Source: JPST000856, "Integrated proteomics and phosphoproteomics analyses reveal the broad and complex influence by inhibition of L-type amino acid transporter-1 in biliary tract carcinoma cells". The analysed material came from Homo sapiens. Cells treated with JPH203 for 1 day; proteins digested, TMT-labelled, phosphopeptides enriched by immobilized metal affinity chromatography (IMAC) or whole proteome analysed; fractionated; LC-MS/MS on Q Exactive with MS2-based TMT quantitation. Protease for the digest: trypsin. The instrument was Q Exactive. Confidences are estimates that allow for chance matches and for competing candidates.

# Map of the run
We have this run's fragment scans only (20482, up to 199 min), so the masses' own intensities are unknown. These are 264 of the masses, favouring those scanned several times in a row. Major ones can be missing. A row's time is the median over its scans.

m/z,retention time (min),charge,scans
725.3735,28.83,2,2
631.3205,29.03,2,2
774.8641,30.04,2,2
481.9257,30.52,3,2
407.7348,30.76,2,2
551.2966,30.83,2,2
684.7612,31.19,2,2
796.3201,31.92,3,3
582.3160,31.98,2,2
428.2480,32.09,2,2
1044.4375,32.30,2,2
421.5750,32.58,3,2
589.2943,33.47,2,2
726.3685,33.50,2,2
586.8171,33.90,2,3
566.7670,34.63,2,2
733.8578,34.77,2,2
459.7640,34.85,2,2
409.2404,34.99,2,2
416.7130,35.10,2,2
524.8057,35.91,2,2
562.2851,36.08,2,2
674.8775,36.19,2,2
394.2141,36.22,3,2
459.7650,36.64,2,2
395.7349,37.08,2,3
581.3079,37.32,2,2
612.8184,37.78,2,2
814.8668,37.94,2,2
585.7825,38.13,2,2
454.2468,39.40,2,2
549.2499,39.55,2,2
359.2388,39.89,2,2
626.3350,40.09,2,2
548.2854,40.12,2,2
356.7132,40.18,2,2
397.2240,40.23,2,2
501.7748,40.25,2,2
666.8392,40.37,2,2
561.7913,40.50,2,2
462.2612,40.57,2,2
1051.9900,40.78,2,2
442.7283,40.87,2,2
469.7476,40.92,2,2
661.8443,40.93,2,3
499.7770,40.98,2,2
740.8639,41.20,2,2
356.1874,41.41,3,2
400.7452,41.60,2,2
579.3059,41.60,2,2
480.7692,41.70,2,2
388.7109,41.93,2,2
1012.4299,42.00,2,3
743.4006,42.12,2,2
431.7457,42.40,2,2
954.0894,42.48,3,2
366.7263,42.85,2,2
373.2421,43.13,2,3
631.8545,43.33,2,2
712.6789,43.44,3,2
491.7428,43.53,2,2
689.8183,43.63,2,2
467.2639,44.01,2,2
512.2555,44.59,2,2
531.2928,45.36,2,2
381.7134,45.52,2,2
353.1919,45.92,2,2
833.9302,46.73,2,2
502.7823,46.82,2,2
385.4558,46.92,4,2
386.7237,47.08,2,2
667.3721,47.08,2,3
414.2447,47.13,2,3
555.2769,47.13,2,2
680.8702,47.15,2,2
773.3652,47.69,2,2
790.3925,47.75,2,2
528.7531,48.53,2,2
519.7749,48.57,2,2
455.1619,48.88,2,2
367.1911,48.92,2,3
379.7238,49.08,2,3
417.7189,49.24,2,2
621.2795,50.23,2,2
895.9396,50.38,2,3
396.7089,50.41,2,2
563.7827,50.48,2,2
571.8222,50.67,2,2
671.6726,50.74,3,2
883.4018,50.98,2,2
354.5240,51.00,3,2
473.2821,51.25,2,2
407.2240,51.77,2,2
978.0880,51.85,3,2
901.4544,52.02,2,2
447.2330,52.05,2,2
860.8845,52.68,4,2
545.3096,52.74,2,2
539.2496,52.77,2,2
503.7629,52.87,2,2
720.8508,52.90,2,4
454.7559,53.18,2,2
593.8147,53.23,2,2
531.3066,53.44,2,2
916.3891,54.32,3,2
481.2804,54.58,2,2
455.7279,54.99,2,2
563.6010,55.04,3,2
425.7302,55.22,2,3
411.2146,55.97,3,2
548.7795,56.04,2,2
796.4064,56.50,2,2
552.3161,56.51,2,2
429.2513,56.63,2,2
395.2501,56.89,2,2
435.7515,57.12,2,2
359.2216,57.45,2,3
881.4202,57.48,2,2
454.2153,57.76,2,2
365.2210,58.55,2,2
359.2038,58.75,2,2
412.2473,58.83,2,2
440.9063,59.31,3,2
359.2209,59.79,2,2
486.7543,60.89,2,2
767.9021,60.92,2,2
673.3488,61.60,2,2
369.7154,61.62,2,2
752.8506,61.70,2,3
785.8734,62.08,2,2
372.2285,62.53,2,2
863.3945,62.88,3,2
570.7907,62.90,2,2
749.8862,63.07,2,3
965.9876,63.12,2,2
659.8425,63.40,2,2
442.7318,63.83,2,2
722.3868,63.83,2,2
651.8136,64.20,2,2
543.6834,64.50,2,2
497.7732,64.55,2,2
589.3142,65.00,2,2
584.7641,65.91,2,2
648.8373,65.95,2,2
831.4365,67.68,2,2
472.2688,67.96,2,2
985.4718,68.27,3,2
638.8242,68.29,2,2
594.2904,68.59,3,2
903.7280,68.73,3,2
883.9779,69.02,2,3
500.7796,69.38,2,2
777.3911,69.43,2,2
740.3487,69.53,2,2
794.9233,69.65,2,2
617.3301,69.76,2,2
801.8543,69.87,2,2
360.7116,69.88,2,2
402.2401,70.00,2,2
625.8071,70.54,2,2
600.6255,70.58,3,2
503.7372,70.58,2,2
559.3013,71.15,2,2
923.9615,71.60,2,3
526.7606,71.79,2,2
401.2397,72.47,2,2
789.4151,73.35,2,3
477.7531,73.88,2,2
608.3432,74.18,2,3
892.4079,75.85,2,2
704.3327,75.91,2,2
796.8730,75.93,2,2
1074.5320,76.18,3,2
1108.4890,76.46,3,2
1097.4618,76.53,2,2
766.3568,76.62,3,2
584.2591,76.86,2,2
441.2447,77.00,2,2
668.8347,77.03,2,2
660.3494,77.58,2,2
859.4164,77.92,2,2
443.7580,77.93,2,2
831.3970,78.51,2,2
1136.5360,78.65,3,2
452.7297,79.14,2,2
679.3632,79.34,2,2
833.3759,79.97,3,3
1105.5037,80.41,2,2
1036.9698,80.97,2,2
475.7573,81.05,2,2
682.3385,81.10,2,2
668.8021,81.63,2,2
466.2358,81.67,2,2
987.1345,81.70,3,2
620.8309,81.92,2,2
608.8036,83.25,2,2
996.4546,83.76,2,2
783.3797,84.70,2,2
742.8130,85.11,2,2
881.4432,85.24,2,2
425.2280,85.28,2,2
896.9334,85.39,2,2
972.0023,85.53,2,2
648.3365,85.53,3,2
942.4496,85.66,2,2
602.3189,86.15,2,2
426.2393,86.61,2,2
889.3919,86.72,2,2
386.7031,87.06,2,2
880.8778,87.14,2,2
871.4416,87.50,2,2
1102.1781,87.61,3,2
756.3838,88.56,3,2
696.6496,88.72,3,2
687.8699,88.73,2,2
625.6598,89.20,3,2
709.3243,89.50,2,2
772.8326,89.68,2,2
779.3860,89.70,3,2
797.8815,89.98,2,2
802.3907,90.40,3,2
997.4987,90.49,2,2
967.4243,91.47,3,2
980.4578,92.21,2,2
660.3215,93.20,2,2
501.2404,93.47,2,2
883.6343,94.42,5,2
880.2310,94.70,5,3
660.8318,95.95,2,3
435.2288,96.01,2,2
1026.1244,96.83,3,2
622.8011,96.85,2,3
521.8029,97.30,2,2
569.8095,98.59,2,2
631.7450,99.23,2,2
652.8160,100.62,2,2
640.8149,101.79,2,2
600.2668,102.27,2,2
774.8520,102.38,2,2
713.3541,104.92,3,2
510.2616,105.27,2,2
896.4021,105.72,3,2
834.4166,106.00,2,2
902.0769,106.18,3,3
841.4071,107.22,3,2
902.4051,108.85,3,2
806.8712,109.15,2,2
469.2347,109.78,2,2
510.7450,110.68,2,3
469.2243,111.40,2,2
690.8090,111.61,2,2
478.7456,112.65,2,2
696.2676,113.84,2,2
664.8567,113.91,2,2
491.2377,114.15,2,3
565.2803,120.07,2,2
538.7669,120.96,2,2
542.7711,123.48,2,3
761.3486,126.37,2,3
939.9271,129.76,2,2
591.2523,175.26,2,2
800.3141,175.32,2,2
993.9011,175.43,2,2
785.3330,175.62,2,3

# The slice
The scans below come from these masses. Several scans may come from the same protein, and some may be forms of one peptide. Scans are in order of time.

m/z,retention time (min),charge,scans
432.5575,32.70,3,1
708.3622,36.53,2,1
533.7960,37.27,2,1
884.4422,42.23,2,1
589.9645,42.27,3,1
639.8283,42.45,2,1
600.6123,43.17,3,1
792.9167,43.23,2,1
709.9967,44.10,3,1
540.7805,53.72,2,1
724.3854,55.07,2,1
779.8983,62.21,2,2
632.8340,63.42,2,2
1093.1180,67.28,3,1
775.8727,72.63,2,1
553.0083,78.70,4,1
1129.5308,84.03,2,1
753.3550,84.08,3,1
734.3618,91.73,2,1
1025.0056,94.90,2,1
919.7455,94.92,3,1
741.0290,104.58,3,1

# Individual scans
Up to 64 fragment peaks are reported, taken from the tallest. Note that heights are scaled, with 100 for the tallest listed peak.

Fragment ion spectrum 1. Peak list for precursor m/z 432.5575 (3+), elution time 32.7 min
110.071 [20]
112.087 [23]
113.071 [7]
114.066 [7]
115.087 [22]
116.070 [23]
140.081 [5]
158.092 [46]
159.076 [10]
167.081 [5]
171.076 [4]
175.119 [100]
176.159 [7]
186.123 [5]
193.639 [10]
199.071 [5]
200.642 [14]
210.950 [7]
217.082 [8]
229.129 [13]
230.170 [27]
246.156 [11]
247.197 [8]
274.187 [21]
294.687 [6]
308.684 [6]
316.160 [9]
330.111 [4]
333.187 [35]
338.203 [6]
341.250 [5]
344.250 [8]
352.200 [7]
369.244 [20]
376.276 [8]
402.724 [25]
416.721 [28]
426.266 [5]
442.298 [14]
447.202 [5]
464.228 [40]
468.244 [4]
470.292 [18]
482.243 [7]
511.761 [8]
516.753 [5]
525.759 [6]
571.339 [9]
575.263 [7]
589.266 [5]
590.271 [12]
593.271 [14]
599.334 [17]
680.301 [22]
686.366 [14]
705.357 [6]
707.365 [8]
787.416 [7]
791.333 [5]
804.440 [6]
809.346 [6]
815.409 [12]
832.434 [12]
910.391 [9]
Fragment matches: 175.119 = y1 | 246.156 = y2 | 333.187 = y3 | 464.228 = y4 | 593.271 = y5 | 680.301 = y6 | 809.346 = y7 | 910.391 = y8 | 193.639 = b1^2 | 308.684 = b3^2 | 352.200 = b4^2 | 832.434 = b5 | 416.721 = b5^2 | 482.243 = b6^2 | 525.759 = b7^2 | 158.092 = y1-NH3 | 229.129 = y2-NH3 | 316.160 = y3-NH3 | 447.202 = y4-NH3 | 575.263 = y5-H2O | 791.333 = y7-H2O | 470.292 = b2-NH3 | 599.334 = b3-NH3 | 686.366 = b4-NH3 | 815.409 = b5-NH3 | 516.753 = b7-H2O^2 | 804.440 = a5 | 159.076 = int(SA) | 199.071 = int(ES-H2O) | 217.082 = int(ES) | 112.087 = imm. R-NH3 | 230.170 = whole tag
Ranked matches:
- (+229.16)-RTESEMSAR - 0.99
From: Ankyrin repeat and LEM domain-containing protein 2 (ANKLE2, Q86XL3)

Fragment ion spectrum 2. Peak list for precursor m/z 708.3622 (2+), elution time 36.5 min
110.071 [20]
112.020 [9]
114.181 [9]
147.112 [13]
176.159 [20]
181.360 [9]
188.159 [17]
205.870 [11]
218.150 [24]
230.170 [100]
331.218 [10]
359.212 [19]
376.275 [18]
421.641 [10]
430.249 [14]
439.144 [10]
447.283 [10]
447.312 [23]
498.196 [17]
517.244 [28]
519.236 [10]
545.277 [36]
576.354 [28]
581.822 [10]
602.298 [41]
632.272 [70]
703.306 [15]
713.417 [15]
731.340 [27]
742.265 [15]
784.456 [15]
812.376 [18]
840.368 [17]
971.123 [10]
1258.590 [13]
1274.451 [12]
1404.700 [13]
Fragment matches: 376.275 = y1 | 447.312 = y2 | 576.354 = y3 | 713.417 = y4 | 784.456 = y5 | 517.244 = b3 | 632.272 = b4 | 703.306 = b5 | 840.368 = b6 | 812.376 = a6 | 110.071 = imm. H | 230.170 = whole tag
Ranked matches:
- (+229.16)-DGDDAHEAK(+229.16) - 0.99
From: Integrin alpha-6 (ITGA6, P23229)

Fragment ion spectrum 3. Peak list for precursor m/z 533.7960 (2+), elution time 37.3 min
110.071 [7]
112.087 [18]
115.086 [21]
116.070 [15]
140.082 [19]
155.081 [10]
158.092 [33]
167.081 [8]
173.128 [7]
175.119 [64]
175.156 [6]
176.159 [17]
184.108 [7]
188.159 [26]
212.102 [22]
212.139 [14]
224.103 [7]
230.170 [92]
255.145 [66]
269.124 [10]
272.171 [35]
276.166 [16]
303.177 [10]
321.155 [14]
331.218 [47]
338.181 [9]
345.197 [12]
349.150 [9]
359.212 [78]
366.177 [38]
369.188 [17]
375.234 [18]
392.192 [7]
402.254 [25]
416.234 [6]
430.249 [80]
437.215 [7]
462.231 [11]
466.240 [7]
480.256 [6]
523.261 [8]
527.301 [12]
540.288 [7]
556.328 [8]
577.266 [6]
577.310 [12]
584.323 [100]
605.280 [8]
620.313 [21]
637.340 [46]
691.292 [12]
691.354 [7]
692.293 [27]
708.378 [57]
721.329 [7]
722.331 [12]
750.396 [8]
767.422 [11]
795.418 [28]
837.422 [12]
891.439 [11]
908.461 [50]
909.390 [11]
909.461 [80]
Fragment matches: 175.119 = y1 | 272.171 = y2 | 540.288 = y5 | 637.340 = y6 | 708.378 = y7 | 359.212 = b1 | 430.249 = b2 | 527.301 = b3 | 584.323 = b4 | 795.418 = b6 | 158.092 = y1-NH3 | 255.145 = y2-NH3 | 369.188 = y3-NH3 | 466.240 = y4-NH3 | 523.261 = y5-NH3 | 620.313 = y6-NH3 | 691.354 = y7-NH3 | 331.218 = a1 | 402.254 = a2 | 556.328 = a4 | 767.422 = a6 | 155.081 = int(PG) | 184.108 = int(PN-CO) | 212.102 = int(PN) | 269.124 = int(GPN) | 366.177 = int(PGPN) | 112.087 = imm. R-NH3 | 230.170 = whole tag
Ranked matches:
- (+229.16)-EAPGPNPR - 0.99
From: MTOR-associated protein MEAK7 (MEAK7, Q6P9B6)

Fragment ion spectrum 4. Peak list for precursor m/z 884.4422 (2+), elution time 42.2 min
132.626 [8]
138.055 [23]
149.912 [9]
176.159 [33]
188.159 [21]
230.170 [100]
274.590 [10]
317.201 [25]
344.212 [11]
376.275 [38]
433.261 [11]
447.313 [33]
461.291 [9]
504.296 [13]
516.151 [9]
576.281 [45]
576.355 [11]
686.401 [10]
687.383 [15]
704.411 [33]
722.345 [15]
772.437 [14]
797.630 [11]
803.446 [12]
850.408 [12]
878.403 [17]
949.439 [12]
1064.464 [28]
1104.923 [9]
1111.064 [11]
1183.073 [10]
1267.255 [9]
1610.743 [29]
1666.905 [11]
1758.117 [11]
Fragment matches: 376.275 = y1 | 447.313 = y2 | 576.355 = y3 | 704.411 = y4 | 317.201 = b1 | 576.281 = b4 | 878.403 = b7 | 949.439 = b8 | 1064.464 = b9 | 686.401 = y4-H2O | 687.383 = y4-NH3 | 433.261 = a3 | 850.408 = a7 | 230.170 = whole tag
Ranked matches:
- (+229.16)-SGSDSSQADQEAK(+229.16) - 0.99
From: Ubiquitin-conjugating enzyme E2 J1 (UBE2J1, Q9Y385)

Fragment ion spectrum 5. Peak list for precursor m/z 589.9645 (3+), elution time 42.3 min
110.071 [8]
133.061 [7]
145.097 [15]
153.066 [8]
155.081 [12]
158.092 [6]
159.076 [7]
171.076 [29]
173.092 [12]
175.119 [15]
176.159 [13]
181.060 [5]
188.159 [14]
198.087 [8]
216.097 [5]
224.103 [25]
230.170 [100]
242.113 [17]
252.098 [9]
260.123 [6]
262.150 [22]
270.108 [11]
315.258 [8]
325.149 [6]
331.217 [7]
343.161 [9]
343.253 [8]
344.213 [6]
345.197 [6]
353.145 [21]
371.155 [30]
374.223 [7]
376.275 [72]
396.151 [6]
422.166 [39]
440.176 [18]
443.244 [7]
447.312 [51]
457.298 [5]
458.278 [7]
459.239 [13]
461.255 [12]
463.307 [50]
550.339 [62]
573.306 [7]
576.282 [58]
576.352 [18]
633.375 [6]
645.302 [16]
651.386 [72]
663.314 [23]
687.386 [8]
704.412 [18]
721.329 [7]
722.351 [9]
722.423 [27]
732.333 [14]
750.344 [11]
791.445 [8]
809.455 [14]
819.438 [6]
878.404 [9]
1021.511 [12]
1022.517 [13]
The same neutral mass as scan 4, in a different charge state and at about the same time. Shared peaks include that scan's b4, b7, y1, y2, y3 and y4.
Fragment matches: 376.275 = y1 | 447.312 = y2 | 576.352 = y3 | 704.412 = y4 | 819.438 = y5 | 374.223 = b2 | 461.255 = b3 | 576.282 = b4 | 663.314 = b5 | 750.344 = b6 | 878.404 = b7 | 687.386 = y4-NH3 | 443.244 = b3-H2O | 645.302 = b5-H2O | 732.333 = b6-H2O | 722.351 = a6 | 230.170 = whole tag
Ranked matches:
- (+229.16)-SGSDSSQADQEAK(+229.16) - 0.99
From: Ubiquitin-conjugating enzyme E2 J1 (UBE2J1, Q9Y385)

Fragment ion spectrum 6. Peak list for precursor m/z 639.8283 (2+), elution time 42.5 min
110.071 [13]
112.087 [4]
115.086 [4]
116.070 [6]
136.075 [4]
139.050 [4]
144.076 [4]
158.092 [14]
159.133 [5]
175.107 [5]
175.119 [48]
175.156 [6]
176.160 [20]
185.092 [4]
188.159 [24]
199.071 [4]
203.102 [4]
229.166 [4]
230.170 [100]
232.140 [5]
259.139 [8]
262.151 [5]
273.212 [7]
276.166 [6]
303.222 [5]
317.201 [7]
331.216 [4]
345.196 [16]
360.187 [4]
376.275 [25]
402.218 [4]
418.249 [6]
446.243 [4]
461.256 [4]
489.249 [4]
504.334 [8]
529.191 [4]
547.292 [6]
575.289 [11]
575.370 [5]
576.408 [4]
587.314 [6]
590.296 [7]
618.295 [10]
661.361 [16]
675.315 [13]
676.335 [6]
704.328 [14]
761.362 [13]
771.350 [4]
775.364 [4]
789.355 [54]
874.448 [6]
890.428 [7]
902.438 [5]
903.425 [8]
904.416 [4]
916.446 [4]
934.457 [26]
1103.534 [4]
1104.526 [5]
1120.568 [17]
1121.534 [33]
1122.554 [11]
Fragment matches: 175.119 = y1 | 276.166 = y2 | 661.361 = y6 | 934.457 = y9 | 345.196 = b1 | 402.218 = b2 | 489.249 = b3 | 618.295 = b4 | 675.315 = b5 | 789.355 = b6 | 902.438 = b7 | 1104.526 = b9 | 158.092 = y1-NH3 | 259.139 = y2-NH3 | 360.187 = y3-NH3 | 587.314 = y5-NH3 | 916.446 = y9-H2O | 771.350 = b6-H2O | 317.201 = a1 | 461.256 = a3 | 590.296 = a4 | 761.362 = a6 | 874.448 = a7 | 112.087 = imm. R-NH3 | 230.170 = whole tag
Ranked matches:
- (+229.16)-N(+0.98)GSEGNITTR - 0.99
From: Homeobox protein cut-like 1 (CUX1, P39880)

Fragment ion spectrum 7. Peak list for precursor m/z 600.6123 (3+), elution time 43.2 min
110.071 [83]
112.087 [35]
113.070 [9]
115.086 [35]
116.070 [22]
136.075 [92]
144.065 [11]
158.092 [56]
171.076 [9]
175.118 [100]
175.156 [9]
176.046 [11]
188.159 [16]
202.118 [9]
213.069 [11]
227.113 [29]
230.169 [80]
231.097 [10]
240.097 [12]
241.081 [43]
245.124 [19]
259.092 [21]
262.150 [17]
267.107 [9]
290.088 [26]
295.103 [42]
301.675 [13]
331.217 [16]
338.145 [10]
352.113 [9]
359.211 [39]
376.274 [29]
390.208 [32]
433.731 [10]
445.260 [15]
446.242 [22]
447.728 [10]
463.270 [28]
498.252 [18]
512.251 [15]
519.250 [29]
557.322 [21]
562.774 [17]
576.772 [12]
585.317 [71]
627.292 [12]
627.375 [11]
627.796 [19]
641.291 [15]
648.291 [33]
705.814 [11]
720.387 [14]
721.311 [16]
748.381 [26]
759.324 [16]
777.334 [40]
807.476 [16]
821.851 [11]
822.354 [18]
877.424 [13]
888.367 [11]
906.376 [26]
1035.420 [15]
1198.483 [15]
Fragment matches: 175.118 = y1 | 262.150 = y2 | 390.208 = y3 | 519.250 = y4 | 648.291 = y5 | 777.334 = y6 | 906.376 = y7 | 1035.420 = y8 | 1198.483 = y9 | 721.311 = y11^2 | 359.211 = b1 | 446.242 = b2 | 301.675 = b3^2 | 447.728 = b5^2 | 512.251 = b6^2 | 576.772 = b7^2 | 641.291 = b8^2 | 705.814 = b9^2 | 158.092 = y1-NH3 | 245.124 = y2-NH3 | 759.324 = y6-H2O | 888.367 = y7-H2O | 585.317 = b3-NH3 | 748.381 = b4-NH3 | 877.424 = b5-NH3 | 331.217 = a1 | 231.097 = int(EE-CO) | 241.081 = int(EE-H2O) | 259.092 = int(EE) | 112.087 = imm. R-NH3 | 136.075 = imm. Y | 230.169 = whole tag
Ranked matches:
- (+229.16)-ESRYEEEEEQSR - 0.99
From: FACT complex subunit SPT16 (SUPT16H, Q9Y5B9)

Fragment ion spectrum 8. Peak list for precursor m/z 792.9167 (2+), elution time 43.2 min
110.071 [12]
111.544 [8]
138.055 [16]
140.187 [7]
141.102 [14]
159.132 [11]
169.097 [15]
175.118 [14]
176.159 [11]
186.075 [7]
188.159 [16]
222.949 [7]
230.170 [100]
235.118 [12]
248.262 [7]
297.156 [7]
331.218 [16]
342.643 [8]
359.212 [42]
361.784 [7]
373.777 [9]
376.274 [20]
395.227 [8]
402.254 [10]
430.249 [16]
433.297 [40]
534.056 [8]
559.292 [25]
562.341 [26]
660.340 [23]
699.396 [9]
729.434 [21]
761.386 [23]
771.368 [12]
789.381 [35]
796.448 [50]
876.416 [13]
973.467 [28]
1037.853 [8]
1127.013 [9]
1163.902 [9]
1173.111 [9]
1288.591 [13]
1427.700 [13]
Fragment matches: 376.274 = y1 | 433.297 = y2 | 562.341 = y3 | 699.396 = y4 | 796.448 = y5 | 359.212 = b1 | 430.249 = b2 | 559.292 = b3 | 660.340 = b4 | 789.381 = b5 | 771.368 = b5-H2O | 331.218 = a1 | 402.254 = a2 | 761.386 = a5 | 235.118 = int(PH) | 110.071 = imm. H | 230.170 = whole tag
Ranked matches:
- (+229.16)-EAETEPHEGK(+229.16) - 0.99
From: Protein BUD31 homolog (BUD31, P41223)

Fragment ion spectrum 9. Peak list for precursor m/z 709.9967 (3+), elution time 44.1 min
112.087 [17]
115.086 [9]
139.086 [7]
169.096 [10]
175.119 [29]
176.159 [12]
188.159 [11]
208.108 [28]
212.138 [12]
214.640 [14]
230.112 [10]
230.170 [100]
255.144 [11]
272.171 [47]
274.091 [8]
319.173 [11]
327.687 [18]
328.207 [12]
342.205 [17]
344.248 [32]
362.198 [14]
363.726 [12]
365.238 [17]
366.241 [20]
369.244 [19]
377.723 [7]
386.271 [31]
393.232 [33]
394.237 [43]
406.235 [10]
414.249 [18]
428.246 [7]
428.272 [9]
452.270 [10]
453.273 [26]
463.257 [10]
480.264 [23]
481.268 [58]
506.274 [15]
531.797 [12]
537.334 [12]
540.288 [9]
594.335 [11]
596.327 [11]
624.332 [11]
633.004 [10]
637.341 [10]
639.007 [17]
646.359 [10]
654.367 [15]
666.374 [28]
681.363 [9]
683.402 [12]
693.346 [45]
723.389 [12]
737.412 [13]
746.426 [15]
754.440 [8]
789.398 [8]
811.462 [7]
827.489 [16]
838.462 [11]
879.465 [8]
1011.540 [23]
Fragment matches: 175.119 = y1 | 272.171 = y2 | 428.272 = y3 | 214.640 = y3^2 | 654.367 = y5 | 327.687 = y5^2 | 386.271 = b1 | 683.402 = b4 | 342.205 = b4^2 | 754.440 = b5 | 377.723 = b5^2 | 428.246 = b6^2 | 255.144 = y2-NH3 | 540.288 = y4-NH3 | 637.341 = y5-NH3 | 319.173 = y5-NH3^2 | 723.389 = y6-H3PO4 | 362.198 = y6-H3PO4^2 | 537.334 = b3-NH3 | 666.374 = b4-NH3 | 737.412 = b5-NH3 | 838.462 = b6-NH3 | 1011.540 = b8-H3PO4 | 506.274 = b8-H3PO4^2 | 112.087 = imm. R-NH3 | 230.170 = whole tag
Ranked matches:
- (+229.16)-RPAEATSS(+79.97)PTS(+79.97)PERPR - 0.80
- (+229.16)-RPAEATS(+79.97)SPTS(+79.97)PERPR - 0.10
- (+229.16)-RPAEATSSPT(+79.97)S(+79.97)PERPR - 0.05
The site of the modification is ambiguous.
From: Multiple myeloma tumor-associated protein 2 (MMTAG2, Q9BU76)

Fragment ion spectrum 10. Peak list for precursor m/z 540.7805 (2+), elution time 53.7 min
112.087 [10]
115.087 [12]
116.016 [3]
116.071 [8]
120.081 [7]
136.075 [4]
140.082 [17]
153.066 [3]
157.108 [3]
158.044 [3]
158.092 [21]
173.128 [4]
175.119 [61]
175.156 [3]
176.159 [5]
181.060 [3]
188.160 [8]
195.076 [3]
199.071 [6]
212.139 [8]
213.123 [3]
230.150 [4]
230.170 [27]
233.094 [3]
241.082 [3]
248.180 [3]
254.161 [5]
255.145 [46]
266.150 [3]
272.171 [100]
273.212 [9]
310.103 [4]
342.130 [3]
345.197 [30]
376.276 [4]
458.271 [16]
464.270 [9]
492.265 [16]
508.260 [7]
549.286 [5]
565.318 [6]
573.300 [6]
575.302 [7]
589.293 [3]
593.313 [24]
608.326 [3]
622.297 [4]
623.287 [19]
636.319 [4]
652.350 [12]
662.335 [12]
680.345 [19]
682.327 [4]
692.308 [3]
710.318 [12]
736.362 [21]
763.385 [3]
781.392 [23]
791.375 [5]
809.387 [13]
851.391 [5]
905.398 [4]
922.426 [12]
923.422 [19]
Fragment matches: 175.119 = y1 | 272.171 = y2 | 589.293 = y5 | 736.362 = y6 | 345.197 = b1 | 492.265 = b2 | 593.313 = b3 | 680.345 = b4 | 809.387 = b5 | 157.108 = y1-H2O | 158.092 = y1-NH3 | 254.161 = y2-H2O | 255.145 = y2-NH3 | 575.302 = b3-H2O | 662.335 = b4-H2O | 791.375 = b5-H2O | 464.270 = a2 | 565.318 = a3 | 652.350 = a4 | 781.392 = a5 | 112.087 = imm. R-NH3 | 120.081 = imm. F | 230.170 = whole tag
Ranked matches:
- (+229.16)-DFTSEPR - 0.75

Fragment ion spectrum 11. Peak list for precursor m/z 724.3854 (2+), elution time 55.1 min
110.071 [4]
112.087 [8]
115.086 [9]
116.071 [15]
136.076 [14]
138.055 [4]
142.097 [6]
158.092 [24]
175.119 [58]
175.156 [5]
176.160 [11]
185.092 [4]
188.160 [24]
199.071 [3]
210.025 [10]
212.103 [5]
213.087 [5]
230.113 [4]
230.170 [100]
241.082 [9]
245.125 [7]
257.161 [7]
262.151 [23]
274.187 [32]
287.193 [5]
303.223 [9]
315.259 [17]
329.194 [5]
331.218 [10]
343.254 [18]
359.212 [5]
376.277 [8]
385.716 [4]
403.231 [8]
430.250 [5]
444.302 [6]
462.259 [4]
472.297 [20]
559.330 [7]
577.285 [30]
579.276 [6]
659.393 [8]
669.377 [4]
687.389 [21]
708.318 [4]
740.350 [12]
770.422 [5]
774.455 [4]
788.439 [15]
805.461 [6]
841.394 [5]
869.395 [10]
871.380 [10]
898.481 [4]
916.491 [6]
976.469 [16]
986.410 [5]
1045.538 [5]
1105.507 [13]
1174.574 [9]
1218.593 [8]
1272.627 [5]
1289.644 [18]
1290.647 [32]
Fragment matches: 175.119 = y1 | 274.187 = y2 | 403.231 = y3 | 976.469 = y8 | 1105.507 = y9 | 343.254 = b1 | 472.297 = b2 | 559.330 = b3 | 687.389 = b4 | 788.439 = b5 | 916.491 = b6 | 1045.538 = b7 | 1174.574 = b8 | 158.092 = y1-NH3 | 257.161 = y2-NH3 | 669.377 = b4-H2O | 770.422 = b5-H2O | 898.481 = b6-H2O | 315.259 = a1 | 444.302 = a2 | 659.393 = a4 | 112.087 = imm. R-NH3 | 230.170 = whole tag
Ranked matches:
- (+229.16)-IESQTQEEVR - 0.99
From: Secretogranin-2 (SCG2, P13521)
Likely co-fragmented peptide: (+229.16)-TMDYETSESR (2+, m/z 724.33): 262.151 = y2 | 462.259 = b2 | 577.285 = b3 | 579.276 = y5 | 708.318 = y6 | 740.350 = b4 | 869.395 = b5 | 871.380 = y7 | 986.410 = y8

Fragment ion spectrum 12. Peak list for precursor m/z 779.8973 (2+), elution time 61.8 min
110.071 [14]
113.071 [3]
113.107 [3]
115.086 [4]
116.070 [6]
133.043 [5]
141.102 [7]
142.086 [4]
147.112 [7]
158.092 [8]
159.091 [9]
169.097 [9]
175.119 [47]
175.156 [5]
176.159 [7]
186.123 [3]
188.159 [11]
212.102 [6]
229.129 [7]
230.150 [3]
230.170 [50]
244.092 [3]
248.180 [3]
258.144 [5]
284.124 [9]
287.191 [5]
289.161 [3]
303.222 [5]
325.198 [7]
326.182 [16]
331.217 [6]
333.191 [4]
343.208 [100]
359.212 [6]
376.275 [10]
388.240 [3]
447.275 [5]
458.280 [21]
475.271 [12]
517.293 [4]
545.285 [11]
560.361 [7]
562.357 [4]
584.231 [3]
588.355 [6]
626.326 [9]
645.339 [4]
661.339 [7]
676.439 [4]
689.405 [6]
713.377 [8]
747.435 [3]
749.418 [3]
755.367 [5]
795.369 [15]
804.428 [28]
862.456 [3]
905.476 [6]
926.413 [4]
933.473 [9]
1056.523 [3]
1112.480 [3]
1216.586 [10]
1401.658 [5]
Fragment matches: 175.119 = y1 | 343.208 = y3 | 626.326 = y6 | 755.367 = y7 | 331.217 = b1 | 388.240 = b2 | 475.271 = b3 | 588.355 = b4 | 689.405 = b5 | 804.428 = b6 | 933.473 = b7 | 1216.586 = b10 | 158.092 = y1-NH3 | 229.129 = y2-NH3 | 325.198 = y3-H2O | 326.182 = y3-NH3 | 303.222 = a1 | 447.275 = a3 | 560.361 = a4 | 905.476 = a7 | 141.102 = int(PA-CO) | 169.097 = int(PA) | 258.144 = int(GSL) | 284.124 = int(PAD) | 230.170 = whole tag
Ranked matches:
- (+229.16)-TGSLTDEPADPAR - 0.99
From: Codanin-1 (CDAN1, Q8IWY9)

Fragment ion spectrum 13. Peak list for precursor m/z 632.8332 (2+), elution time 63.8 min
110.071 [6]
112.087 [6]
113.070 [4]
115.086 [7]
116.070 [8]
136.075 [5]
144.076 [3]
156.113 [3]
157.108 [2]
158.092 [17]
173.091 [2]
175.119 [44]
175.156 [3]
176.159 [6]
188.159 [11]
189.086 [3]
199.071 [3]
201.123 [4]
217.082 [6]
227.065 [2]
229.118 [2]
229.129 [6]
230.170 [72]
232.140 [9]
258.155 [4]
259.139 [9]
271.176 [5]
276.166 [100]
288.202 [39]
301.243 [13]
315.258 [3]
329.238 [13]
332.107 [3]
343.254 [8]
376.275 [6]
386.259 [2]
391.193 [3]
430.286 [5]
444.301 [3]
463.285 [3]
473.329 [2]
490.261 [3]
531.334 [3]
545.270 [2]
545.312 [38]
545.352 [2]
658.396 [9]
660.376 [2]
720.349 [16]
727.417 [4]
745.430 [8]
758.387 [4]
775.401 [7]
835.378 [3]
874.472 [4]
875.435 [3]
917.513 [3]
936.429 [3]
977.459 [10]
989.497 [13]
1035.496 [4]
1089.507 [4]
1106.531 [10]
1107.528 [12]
Fragment matches: 175.119 = y1 | 276.166 = y2 | 391.193 = y3 | 720.349 = y6 | 835.378 = y7 | 936.429 = y8 | 329.238 = b1 | 430.286 = b2 | 545.312 = b3 | 658.396 = b4 | 745.430 = b5 | 874.472 = b6 | 989.497 = b7 | 157.108 = y1-H2O | 158.092 = y1-NH3 | 258.155 = y2-H2O | 259.139 = y2-NH3 | 727.417 = b5-H2O | 301.243 = a1 | 189.086 = int(TN(+0.98)-CO) | 199.071 = int(TN(+0.98)-H2O) | 201.123 = int(LS) | 217.082 = int(TN(+0.98)) | 229.118 = int(N(+0.98)L) | 332.107 = int(SED) | 112.087 = imm. R-NH3 | 230.170 = whole tag
Ranked matches:
- (+229.16)-VTN(+0.98)LSEDTR - 0.99
From: Eukaryotic translation initiation factor 3 subunit G (EIF3G, O75821)

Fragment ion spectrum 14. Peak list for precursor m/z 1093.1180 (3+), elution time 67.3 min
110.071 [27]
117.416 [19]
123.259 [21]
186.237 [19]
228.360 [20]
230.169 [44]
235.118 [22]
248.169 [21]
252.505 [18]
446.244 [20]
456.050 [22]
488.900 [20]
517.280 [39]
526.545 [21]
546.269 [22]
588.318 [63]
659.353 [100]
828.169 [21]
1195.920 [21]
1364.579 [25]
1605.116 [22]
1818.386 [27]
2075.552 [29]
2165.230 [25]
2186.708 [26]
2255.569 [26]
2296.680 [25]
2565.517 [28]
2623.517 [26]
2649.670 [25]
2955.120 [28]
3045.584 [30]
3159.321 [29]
Fragment matches: 1364.579 = y13 | 446.244 = b2 | 517.280 = b3 | 588.318 = b4 | 659.353 = b5 | 546.269 = b9-H3PO4^2 | 110.071 = imm. H | 230.169 = whole tag
Ranked matches:
- (+229.16)-SEAAAPHT(+79.97)DAGGGLS(+79.97)SDEEEGTSSQAEAAR - 0.25
- (+229.16)-SEAAAPHT(+79.97)DAGGGLSS(+79.97)DEEEGTSSQAEAAR - 0.25
The site of the modification is ambiguous.
From: DNA repair protein complementing XP-C cells (XPC, Q01831), if the peptide is right

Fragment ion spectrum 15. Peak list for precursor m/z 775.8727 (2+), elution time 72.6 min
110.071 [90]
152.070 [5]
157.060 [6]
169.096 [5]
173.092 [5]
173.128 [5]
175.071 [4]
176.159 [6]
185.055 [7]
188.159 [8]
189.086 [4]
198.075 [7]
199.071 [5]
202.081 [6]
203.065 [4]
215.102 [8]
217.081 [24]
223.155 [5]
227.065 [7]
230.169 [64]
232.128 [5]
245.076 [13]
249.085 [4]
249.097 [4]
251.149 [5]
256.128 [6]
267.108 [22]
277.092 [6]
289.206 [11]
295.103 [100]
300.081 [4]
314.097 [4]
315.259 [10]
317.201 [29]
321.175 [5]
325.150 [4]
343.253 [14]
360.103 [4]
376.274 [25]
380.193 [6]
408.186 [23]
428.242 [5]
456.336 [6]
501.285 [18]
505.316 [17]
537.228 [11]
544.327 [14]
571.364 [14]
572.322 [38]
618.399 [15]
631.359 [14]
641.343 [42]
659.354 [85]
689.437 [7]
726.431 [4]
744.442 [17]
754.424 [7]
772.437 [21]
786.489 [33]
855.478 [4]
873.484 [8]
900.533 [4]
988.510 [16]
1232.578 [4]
Fragment matches: 232.128 = y2 | 317.201 = b1 | 501.285 = b3 | 572.322 = b4 | 659.354 = b5 | 772.437 = b6 | 873.484 = b7 | 988.510 = b8 | 1232.578 = b10 | 215.102 = y2-NH3 | 641.343 = b5-H2O | 754.424 = b6-H2O | 855.478 = b7-H2O | 289.206 = a1 | 544.327 = a4 | 631.359 = a5 | 744.442 = a6 | 256.128 = int(PSA) | 360.103 = int(DED) | 230.169 = whole tag
Ranked matches:
- (+229.16)-SPSASITDEDSNV - 0.99
From: Liprin-beta-1 (PPFIBP1, Q86W92)

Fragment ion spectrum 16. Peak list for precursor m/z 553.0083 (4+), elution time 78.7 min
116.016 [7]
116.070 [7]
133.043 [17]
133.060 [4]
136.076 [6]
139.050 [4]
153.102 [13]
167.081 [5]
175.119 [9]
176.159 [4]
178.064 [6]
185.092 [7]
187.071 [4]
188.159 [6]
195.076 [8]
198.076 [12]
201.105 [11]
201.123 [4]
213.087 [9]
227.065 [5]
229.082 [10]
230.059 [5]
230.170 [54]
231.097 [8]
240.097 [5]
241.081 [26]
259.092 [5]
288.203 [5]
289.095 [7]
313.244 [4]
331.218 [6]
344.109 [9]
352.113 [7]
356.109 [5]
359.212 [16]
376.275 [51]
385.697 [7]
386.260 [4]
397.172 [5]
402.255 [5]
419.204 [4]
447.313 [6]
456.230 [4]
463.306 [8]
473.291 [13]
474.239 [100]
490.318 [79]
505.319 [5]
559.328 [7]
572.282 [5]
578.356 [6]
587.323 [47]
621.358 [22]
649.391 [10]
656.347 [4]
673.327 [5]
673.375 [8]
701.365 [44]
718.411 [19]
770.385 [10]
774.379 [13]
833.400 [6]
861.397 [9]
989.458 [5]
Fragment matches: 376.275 = y1 | 490.318 = y2 | 621.358 = y3 | 718.411 = y4 | 359.212 = b1 | 474.239 = b2 | 587.323 = b3 | 701.365 = b4 | 861.397 = b5 | 989.458 = b6 | 473.291 = y2-NH3 | 456.230 = b2-H2O | 331.218 = a1 | 559.328 = a3 | 673.375 = a4 | 833.400 = a5 | 185.092 = int(DP-CO) | 213.087 = int(DP) | 231.097 = int(EE-CO) | 241.081 = int(EE-H2O) | 259.092 = int(EE) | 289.095 = int(C(+57.02)Q) | 133.043 = imm. C(cam) | 230.170 = whole tag
Ranked matches:
- (+229.16)-EDLNC(+57.02)QEEEDPMNK(+229.16) - 0.99
From: Eukaryotic translation initiation factor 3 subunit G (EIF3G, O75821)

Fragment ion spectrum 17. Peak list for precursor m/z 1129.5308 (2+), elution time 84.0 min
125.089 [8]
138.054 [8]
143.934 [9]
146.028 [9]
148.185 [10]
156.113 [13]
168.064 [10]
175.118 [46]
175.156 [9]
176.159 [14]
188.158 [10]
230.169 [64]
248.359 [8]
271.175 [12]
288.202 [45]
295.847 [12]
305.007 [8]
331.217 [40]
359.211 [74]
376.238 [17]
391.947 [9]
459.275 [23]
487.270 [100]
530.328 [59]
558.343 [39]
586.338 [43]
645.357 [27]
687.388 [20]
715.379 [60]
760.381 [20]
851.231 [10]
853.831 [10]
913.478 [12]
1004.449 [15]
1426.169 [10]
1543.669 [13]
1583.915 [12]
Fragment matches: 175.118 = y1 | 288.202 = y2 | 530.328 = y4 | 645.357 = y5 | 760.381 = y6 | 1004.449 = y8 | 1543.669 = y13 | 359.211 = b1 | 487.270 = b2 | 586.338 = b3 | 715.379 = b4 | 913.478 = b6 | 271.175 = y2-NH3 | 331.217 = a1 | 459.275 = a2 | 558.343 = a3 | 687.388 = a4 | 230.169 = whole tag
Ranked matches:
- (+229.16)-EQVEPTPEDEDDDIELR - 0.99
From: Retrotransposon-derived protein PEG10 (PEG10, Q86TG7)

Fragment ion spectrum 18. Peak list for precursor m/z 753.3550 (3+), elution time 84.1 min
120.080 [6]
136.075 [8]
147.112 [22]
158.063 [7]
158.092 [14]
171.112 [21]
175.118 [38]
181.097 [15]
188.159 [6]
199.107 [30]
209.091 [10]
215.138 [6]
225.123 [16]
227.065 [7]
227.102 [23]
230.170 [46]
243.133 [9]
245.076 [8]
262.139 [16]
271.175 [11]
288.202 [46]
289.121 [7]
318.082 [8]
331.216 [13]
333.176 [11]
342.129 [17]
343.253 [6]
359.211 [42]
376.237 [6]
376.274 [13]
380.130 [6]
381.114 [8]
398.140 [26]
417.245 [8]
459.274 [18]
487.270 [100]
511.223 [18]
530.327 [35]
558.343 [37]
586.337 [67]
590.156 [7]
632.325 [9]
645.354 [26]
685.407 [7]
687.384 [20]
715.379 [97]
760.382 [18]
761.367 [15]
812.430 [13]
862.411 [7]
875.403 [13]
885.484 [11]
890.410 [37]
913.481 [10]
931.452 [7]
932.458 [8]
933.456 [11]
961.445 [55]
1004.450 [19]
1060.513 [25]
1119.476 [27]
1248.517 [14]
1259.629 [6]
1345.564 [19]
The same neutral mass as scan 17, at another charge and at about the same time. The peaks in common include that scan's b4, b6, y1, y2, y4, y5, y6 and y8.
Fragment matches: 175.118 = y1 | 288.202 = y2 | 417.245 = y3 | 530.327 = y4 | 645.354 = y5 | 760.382 = y6 | 875.403 = y7 | 1004.450 = y8 | 1119.476 = y9 | 1248.517 = y10 | 1345.564 = y11 | 359.211 = b1 | 487.270 = b2 | 586.337 = b3 | 715.379 = b4 | 812.430 = b5 | 913.481 = b6 | 158.092 = y1-NH3 | 271.175 = y2-NH3 | 331.216 = a1 | 459.274 = a2 | 558.343 = a3 | 687.384 = a4 | 885.484 = a6 | 171.112 = int(PT-CO) | 181.097 = int(PT-H2O) | 199.107 = int(PT) | 209.091 = int(EP-H2O) | 215.138 = int(IE-CO) | 225.123 = int(IE-H2O) | 227.065 = int(ED-H2O) | 227.102 = int(EP) | 243.133 = int(IE) | 245.076 = int(ED) | 342.129 = int(PED) | 230.170 = whole tag
Ranked matches:
- (+229.16)-EQVEPTPEDEDDDIELR - 0.99
From: Retrotransposon-derived protein PEG10 (PEG10, Q86TG7)

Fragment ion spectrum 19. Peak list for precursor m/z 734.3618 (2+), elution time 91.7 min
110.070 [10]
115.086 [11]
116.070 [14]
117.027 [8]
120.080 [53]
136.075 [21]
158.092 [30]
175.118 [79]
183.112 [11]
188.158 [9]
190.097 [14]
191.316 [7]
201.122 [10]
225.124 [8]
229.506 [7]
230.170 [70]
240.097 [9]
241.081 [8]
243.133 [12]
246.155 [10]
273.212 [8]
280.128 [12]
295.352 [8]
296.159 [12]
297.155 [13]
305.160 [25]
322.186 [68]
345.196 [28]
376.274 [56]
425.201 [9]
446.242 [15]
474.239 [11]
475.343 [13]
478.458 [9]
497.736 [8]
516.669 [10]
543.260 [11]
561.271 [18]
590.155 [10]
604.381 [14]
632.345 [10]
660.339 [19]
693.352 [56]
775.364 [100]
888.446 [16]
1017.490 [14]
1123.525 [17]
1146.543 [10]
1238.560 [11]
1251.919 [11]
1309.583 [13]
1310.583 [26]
Fragment matches: 175.118 = y1 | 322.186 = y2 | 693.352 = y5 | 497.736 = y8^2 | 1123.525 = y9 | 345.196 = b1 | 474.239 = b2 | 561.271 = b3 | 660.339 = b4 | 775.364 = b5 | 888.446 = b6 | 1017.490 = b7 | 1146.543 = b8 | 158.092 = y1-NH3 | 305.160 = y2-NH3 | 543.260 = b3-H2O | 446.242 = a2 | 632.345 = a4 | 225.124 = int(LE-H2O) | 243.133 = int(LE) | 120.080 = imm. F | 230.170 = whole tag
Ranked matches:
- (+229.16)-DESVDLEEFR - 0.99
From: Microprocessor complex subunit DGCR8 (DGCR8, Q8WYQ5)

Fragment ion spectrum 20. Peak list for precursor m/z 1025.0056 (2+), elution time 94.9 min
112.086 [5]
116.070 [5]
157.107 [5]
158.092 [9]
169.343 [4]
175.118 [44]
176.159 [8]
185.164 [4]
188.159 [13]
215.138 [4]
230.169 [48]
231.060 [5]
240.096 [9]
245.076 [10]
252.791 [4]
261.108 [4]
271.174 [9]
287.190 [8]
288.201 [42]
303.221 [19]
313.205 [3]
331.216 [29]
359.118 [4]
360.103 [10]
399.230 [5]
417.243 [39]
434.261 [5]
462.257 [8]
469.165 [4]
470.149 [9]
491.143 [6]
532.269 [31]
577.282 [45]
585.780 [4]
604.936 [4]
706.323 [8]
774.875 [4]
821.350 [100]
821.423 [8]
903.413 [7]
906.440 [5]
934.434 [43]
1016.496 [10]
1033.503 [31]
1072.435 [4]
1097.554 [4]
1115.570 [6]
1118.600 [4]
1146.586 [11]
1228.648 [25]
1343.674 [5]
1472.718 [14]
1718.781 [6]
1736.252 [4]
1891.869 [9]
Fragment matches: 175.118 = y1 | 288.201 = y2 | 417.243 = y3 | 532.269 = y4 | 903.413 = y7 | 1016.496 = y8 | 1115.570 = y9 | 1228.648 = y10 | 1343.674 = y11 | 1472.718 = y12 | 1718.781 = y14 | 331.216 = b1 | 462.257 = b2 | 577.282 = b3 | 706.323 = b4 | 821.350 = b5 | 934.434 = b6 | 1033.503 = b7 | 1146.586 = b8 | 157.107 = y1-H2O | 158.092 = y1-NH3 | 271.174 = y2-NH3 | 399.230 = y3-H2O | 1097.554 = y9-H2O | 303.221 = a1 | 434.261 = a2 | 906.440 = a6 | 231.060 = int(DD) | 245.076 = int(DE) | 359.118 = int(QDD) | 360.103 = int(DED) | 491.143 = int(MDED) | 112.086 = imm. R-NH3 | 230.169 = whole tag
Ranked matches:
- (+229.16)-TMDEDIVIQQDDEIR - 0.99
From: DNA-directed RNA polymerase II subunit RPB7 (POLR2G, P62487)

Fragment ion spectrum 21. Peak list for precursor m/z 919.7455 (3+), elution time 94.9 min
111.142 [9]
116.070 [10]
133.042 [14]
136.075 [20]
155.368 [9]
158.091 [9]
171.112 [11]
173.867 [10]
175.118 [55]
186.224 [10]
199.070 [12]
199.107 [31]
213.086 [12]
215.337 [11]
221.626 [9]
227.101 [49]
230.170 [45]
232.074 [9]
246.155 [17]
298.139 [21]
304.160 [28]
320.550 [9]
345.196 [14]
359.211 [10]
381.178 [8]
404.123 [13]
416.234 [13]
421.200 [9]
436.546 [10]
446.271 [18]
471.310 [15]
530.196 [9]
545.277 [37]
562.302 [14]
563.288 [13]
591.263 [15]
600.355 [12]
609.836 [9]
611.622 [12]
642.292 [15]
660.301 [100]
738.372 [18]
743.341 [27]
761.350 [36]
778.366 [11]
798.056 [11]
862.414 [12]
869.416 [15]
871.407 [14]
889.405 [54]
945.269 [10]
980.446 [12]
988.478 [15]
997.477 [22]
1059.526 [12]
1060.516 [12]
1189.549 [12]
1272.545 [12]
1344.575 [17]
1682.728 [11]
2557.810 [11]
Fragment matches: 175.118 = y1 | 246.155 = y2 | 446.271 = y4 | 738.372 = y6 | 869.416 = y7 | 997.477 = y8 | 1272.545 = y10 | 359.211 = b1 | 416.234 = b2 | 545.277 = b3 | 660.301 = b4 | 761.350 = b5 | 889.405 = b6 | 988.478 = b7 | 1059.526 = b8 | 158.091 = y1-NH3 | 980.446 = y8-NH3 | 642.292 = b4-H2O | 743.341 = b5-H2O | 871.407 = b6-H2O | 171.112 = int(VA) | 199.107 = int(EP-CO) | 227.101 = int(EP) | 232.074 = int(AC(+57.02)) | 298.139 = int(AEP) | 404.123 = int(C(+57.02)DQ) | 133.042 = imm. C(cam) | 136.075 = imm. Y | 230.170 = whole tag
Ranked matches:
- (+229.16)-EGEN(+0.98)TQVAEPEAC(+57.02)DQMYESLAR - 0.99
From: Ubiquinol-cytochrome c reductase complex assembly factor 2 (UQCC2, Q9BRT2)

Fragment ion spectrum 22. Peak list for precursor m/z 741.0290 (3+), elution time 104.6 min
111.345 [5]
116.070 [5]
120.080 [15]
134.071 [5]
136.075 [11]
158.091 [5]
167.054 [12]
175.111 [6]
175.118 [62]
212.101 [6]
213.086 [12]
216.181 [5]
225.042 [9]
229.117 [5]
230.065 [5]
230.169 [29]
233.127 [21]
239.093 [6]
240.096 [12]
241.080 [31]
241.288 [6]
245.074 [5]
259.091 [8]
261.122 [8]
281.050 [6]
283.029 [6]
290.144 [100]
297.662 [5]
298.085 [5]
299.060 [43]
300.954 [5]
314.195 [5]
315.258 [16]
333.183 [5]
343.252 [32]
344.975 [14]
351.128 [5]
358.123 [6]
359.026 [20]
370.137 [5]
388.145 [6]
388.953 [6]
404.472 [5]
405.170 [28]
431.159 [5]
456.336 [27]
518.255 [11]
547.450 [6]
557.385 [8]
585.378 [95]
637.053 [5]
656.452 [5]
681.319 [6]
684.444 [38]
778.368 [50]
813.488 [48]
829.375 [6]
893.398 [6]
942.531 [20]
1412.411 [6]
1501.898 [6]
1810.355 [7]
Fragment matches: 175.118 = y1 | 290.144 = y2 | 405.170 = y3 | 518.255 = y4 | 681.319 = y5 | 778.368 = y6 | 893.398 = y7 | 343.252 = b1 | 456.336 = b2 | 585.378 = b3 | 684.444 = b4 | 813.488 = b5 | 942.531 = b6 | 158.091 = y1-NH3 | 388.145 = y3-NH3 | 315.258 = a1 | 557.385 = a3 | 656.452 = a4 | 213.086 = int(DP) | 229.117 = int(EV) | 233.127 = int(PY-CO) | 241.080 = int(EE-H2O) | 245.074 = int(ED) | 259.091 = int(EE) | 261.122 = int(PY) | 136.075 = imm. Y | 230.169 = whole tag
Ranked matches:
- (+229.16)-IIEVEEEQEDPYLN(+0.98)DR - 0.99
From: Fibulin-1 (FBLN1, P23142)

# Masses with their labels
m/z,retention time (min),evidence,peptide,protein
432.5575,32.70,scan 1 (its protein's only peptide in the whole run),(+229.16)-RTESEMSAR,ANKLE2 (rests on one peptide)
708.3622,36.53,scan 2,(+229.16)-DGDDAHEAK(+229.16),ITGA6
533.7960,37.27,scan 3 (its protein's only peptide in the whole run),(+229.16)-EAPGPNPR,MEAK7 (rests on one peptide)
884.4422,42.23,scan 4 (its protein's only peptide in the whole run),(+229.16)-SGSDSSQADQEAK(+229.16),UBE2J1 (rests on one peptide)
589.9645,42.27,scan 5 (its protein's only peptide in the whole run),(+229.16)-SGSDSSQADQEAK(+229.16),UBE2J1 (rests on one peptide)
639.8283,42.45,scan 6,(+229.16)-N(+0.98)GSEGNITTR,CUX1
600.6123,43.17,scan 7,(+229.16)-ESRYEEEEEQSR,SUPT16H
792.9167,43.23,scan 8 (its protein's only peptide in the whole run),(+229.16)-EAETEPHEGK(+229.16),BUD31 (rests on one peptide)
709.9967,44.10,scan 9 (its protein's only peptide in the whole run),(+229.16)-RPAEATSS(+79.97)PTS(+79.97)PERPR (site uncertain),MMTAG2 (rests on one peptide)
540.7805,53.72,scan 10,(+229.16)-DFTSEPR (uncertain),-
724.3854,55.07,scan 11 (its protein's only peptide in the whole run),(+229.16)-IESQTQEEVR,SCG2 (rests on one peptide)
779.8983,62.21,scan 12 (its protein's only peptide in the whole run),(+229.16)-TGSLTDEPADPAR,CDAN1 (rests on one peptide)
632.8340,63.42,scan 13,(+229.16)-VTN(+0.98)LSEDTR,EIF3G
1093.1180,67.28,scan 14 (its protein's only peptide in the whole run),(+229.16)-SEAAAPHT(+79.97)DAGGGLS(+79.97)SDEEEGTSSQAEAAR (only a guess),"XPC, if the peptide is right (rests on one peptide)"
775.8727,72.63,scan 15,(+229.16)-SPSASITDEDSNV,PPFIBP1
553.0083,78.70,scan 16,(+229.16)-EDLNC(+57.02)QEEEDPMNK(+229.16),EIF3G
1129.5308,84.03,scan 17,(+229.16)-EQVEPTPEDEDDDIELR,PEG10
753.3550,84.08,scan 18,(+229.16)-EQVEPTPEDEDDDIELR,PEG10
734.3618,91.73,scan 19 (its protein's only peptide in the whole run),(+229.16)-DESVDLEEFR,DGCR8 (rests on one peptide)
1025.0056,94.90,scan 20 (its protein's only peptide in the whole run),(+229.16)-TMDEDIVIQQDDEIR,POLR2G (rests on one peptide)
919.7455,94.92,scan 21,(+229.16)-EGEN(+0.98)TQVAEPEAC(+57.02)DQMYESLAR,UQCC2
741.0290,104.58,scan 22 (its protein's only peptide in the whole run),(+229.16)-IIEVEEEQEDPYLN(+0.98)DR,FBLN1 (rests on one peptide)

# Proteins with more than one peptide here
- Scans 13 and 16: 2 peptides of Eukaryotic translation initiation factor 3 subunit G (EIF3G, O75821). These scans cover residues 135-148 and 243-251 of its 320 residues.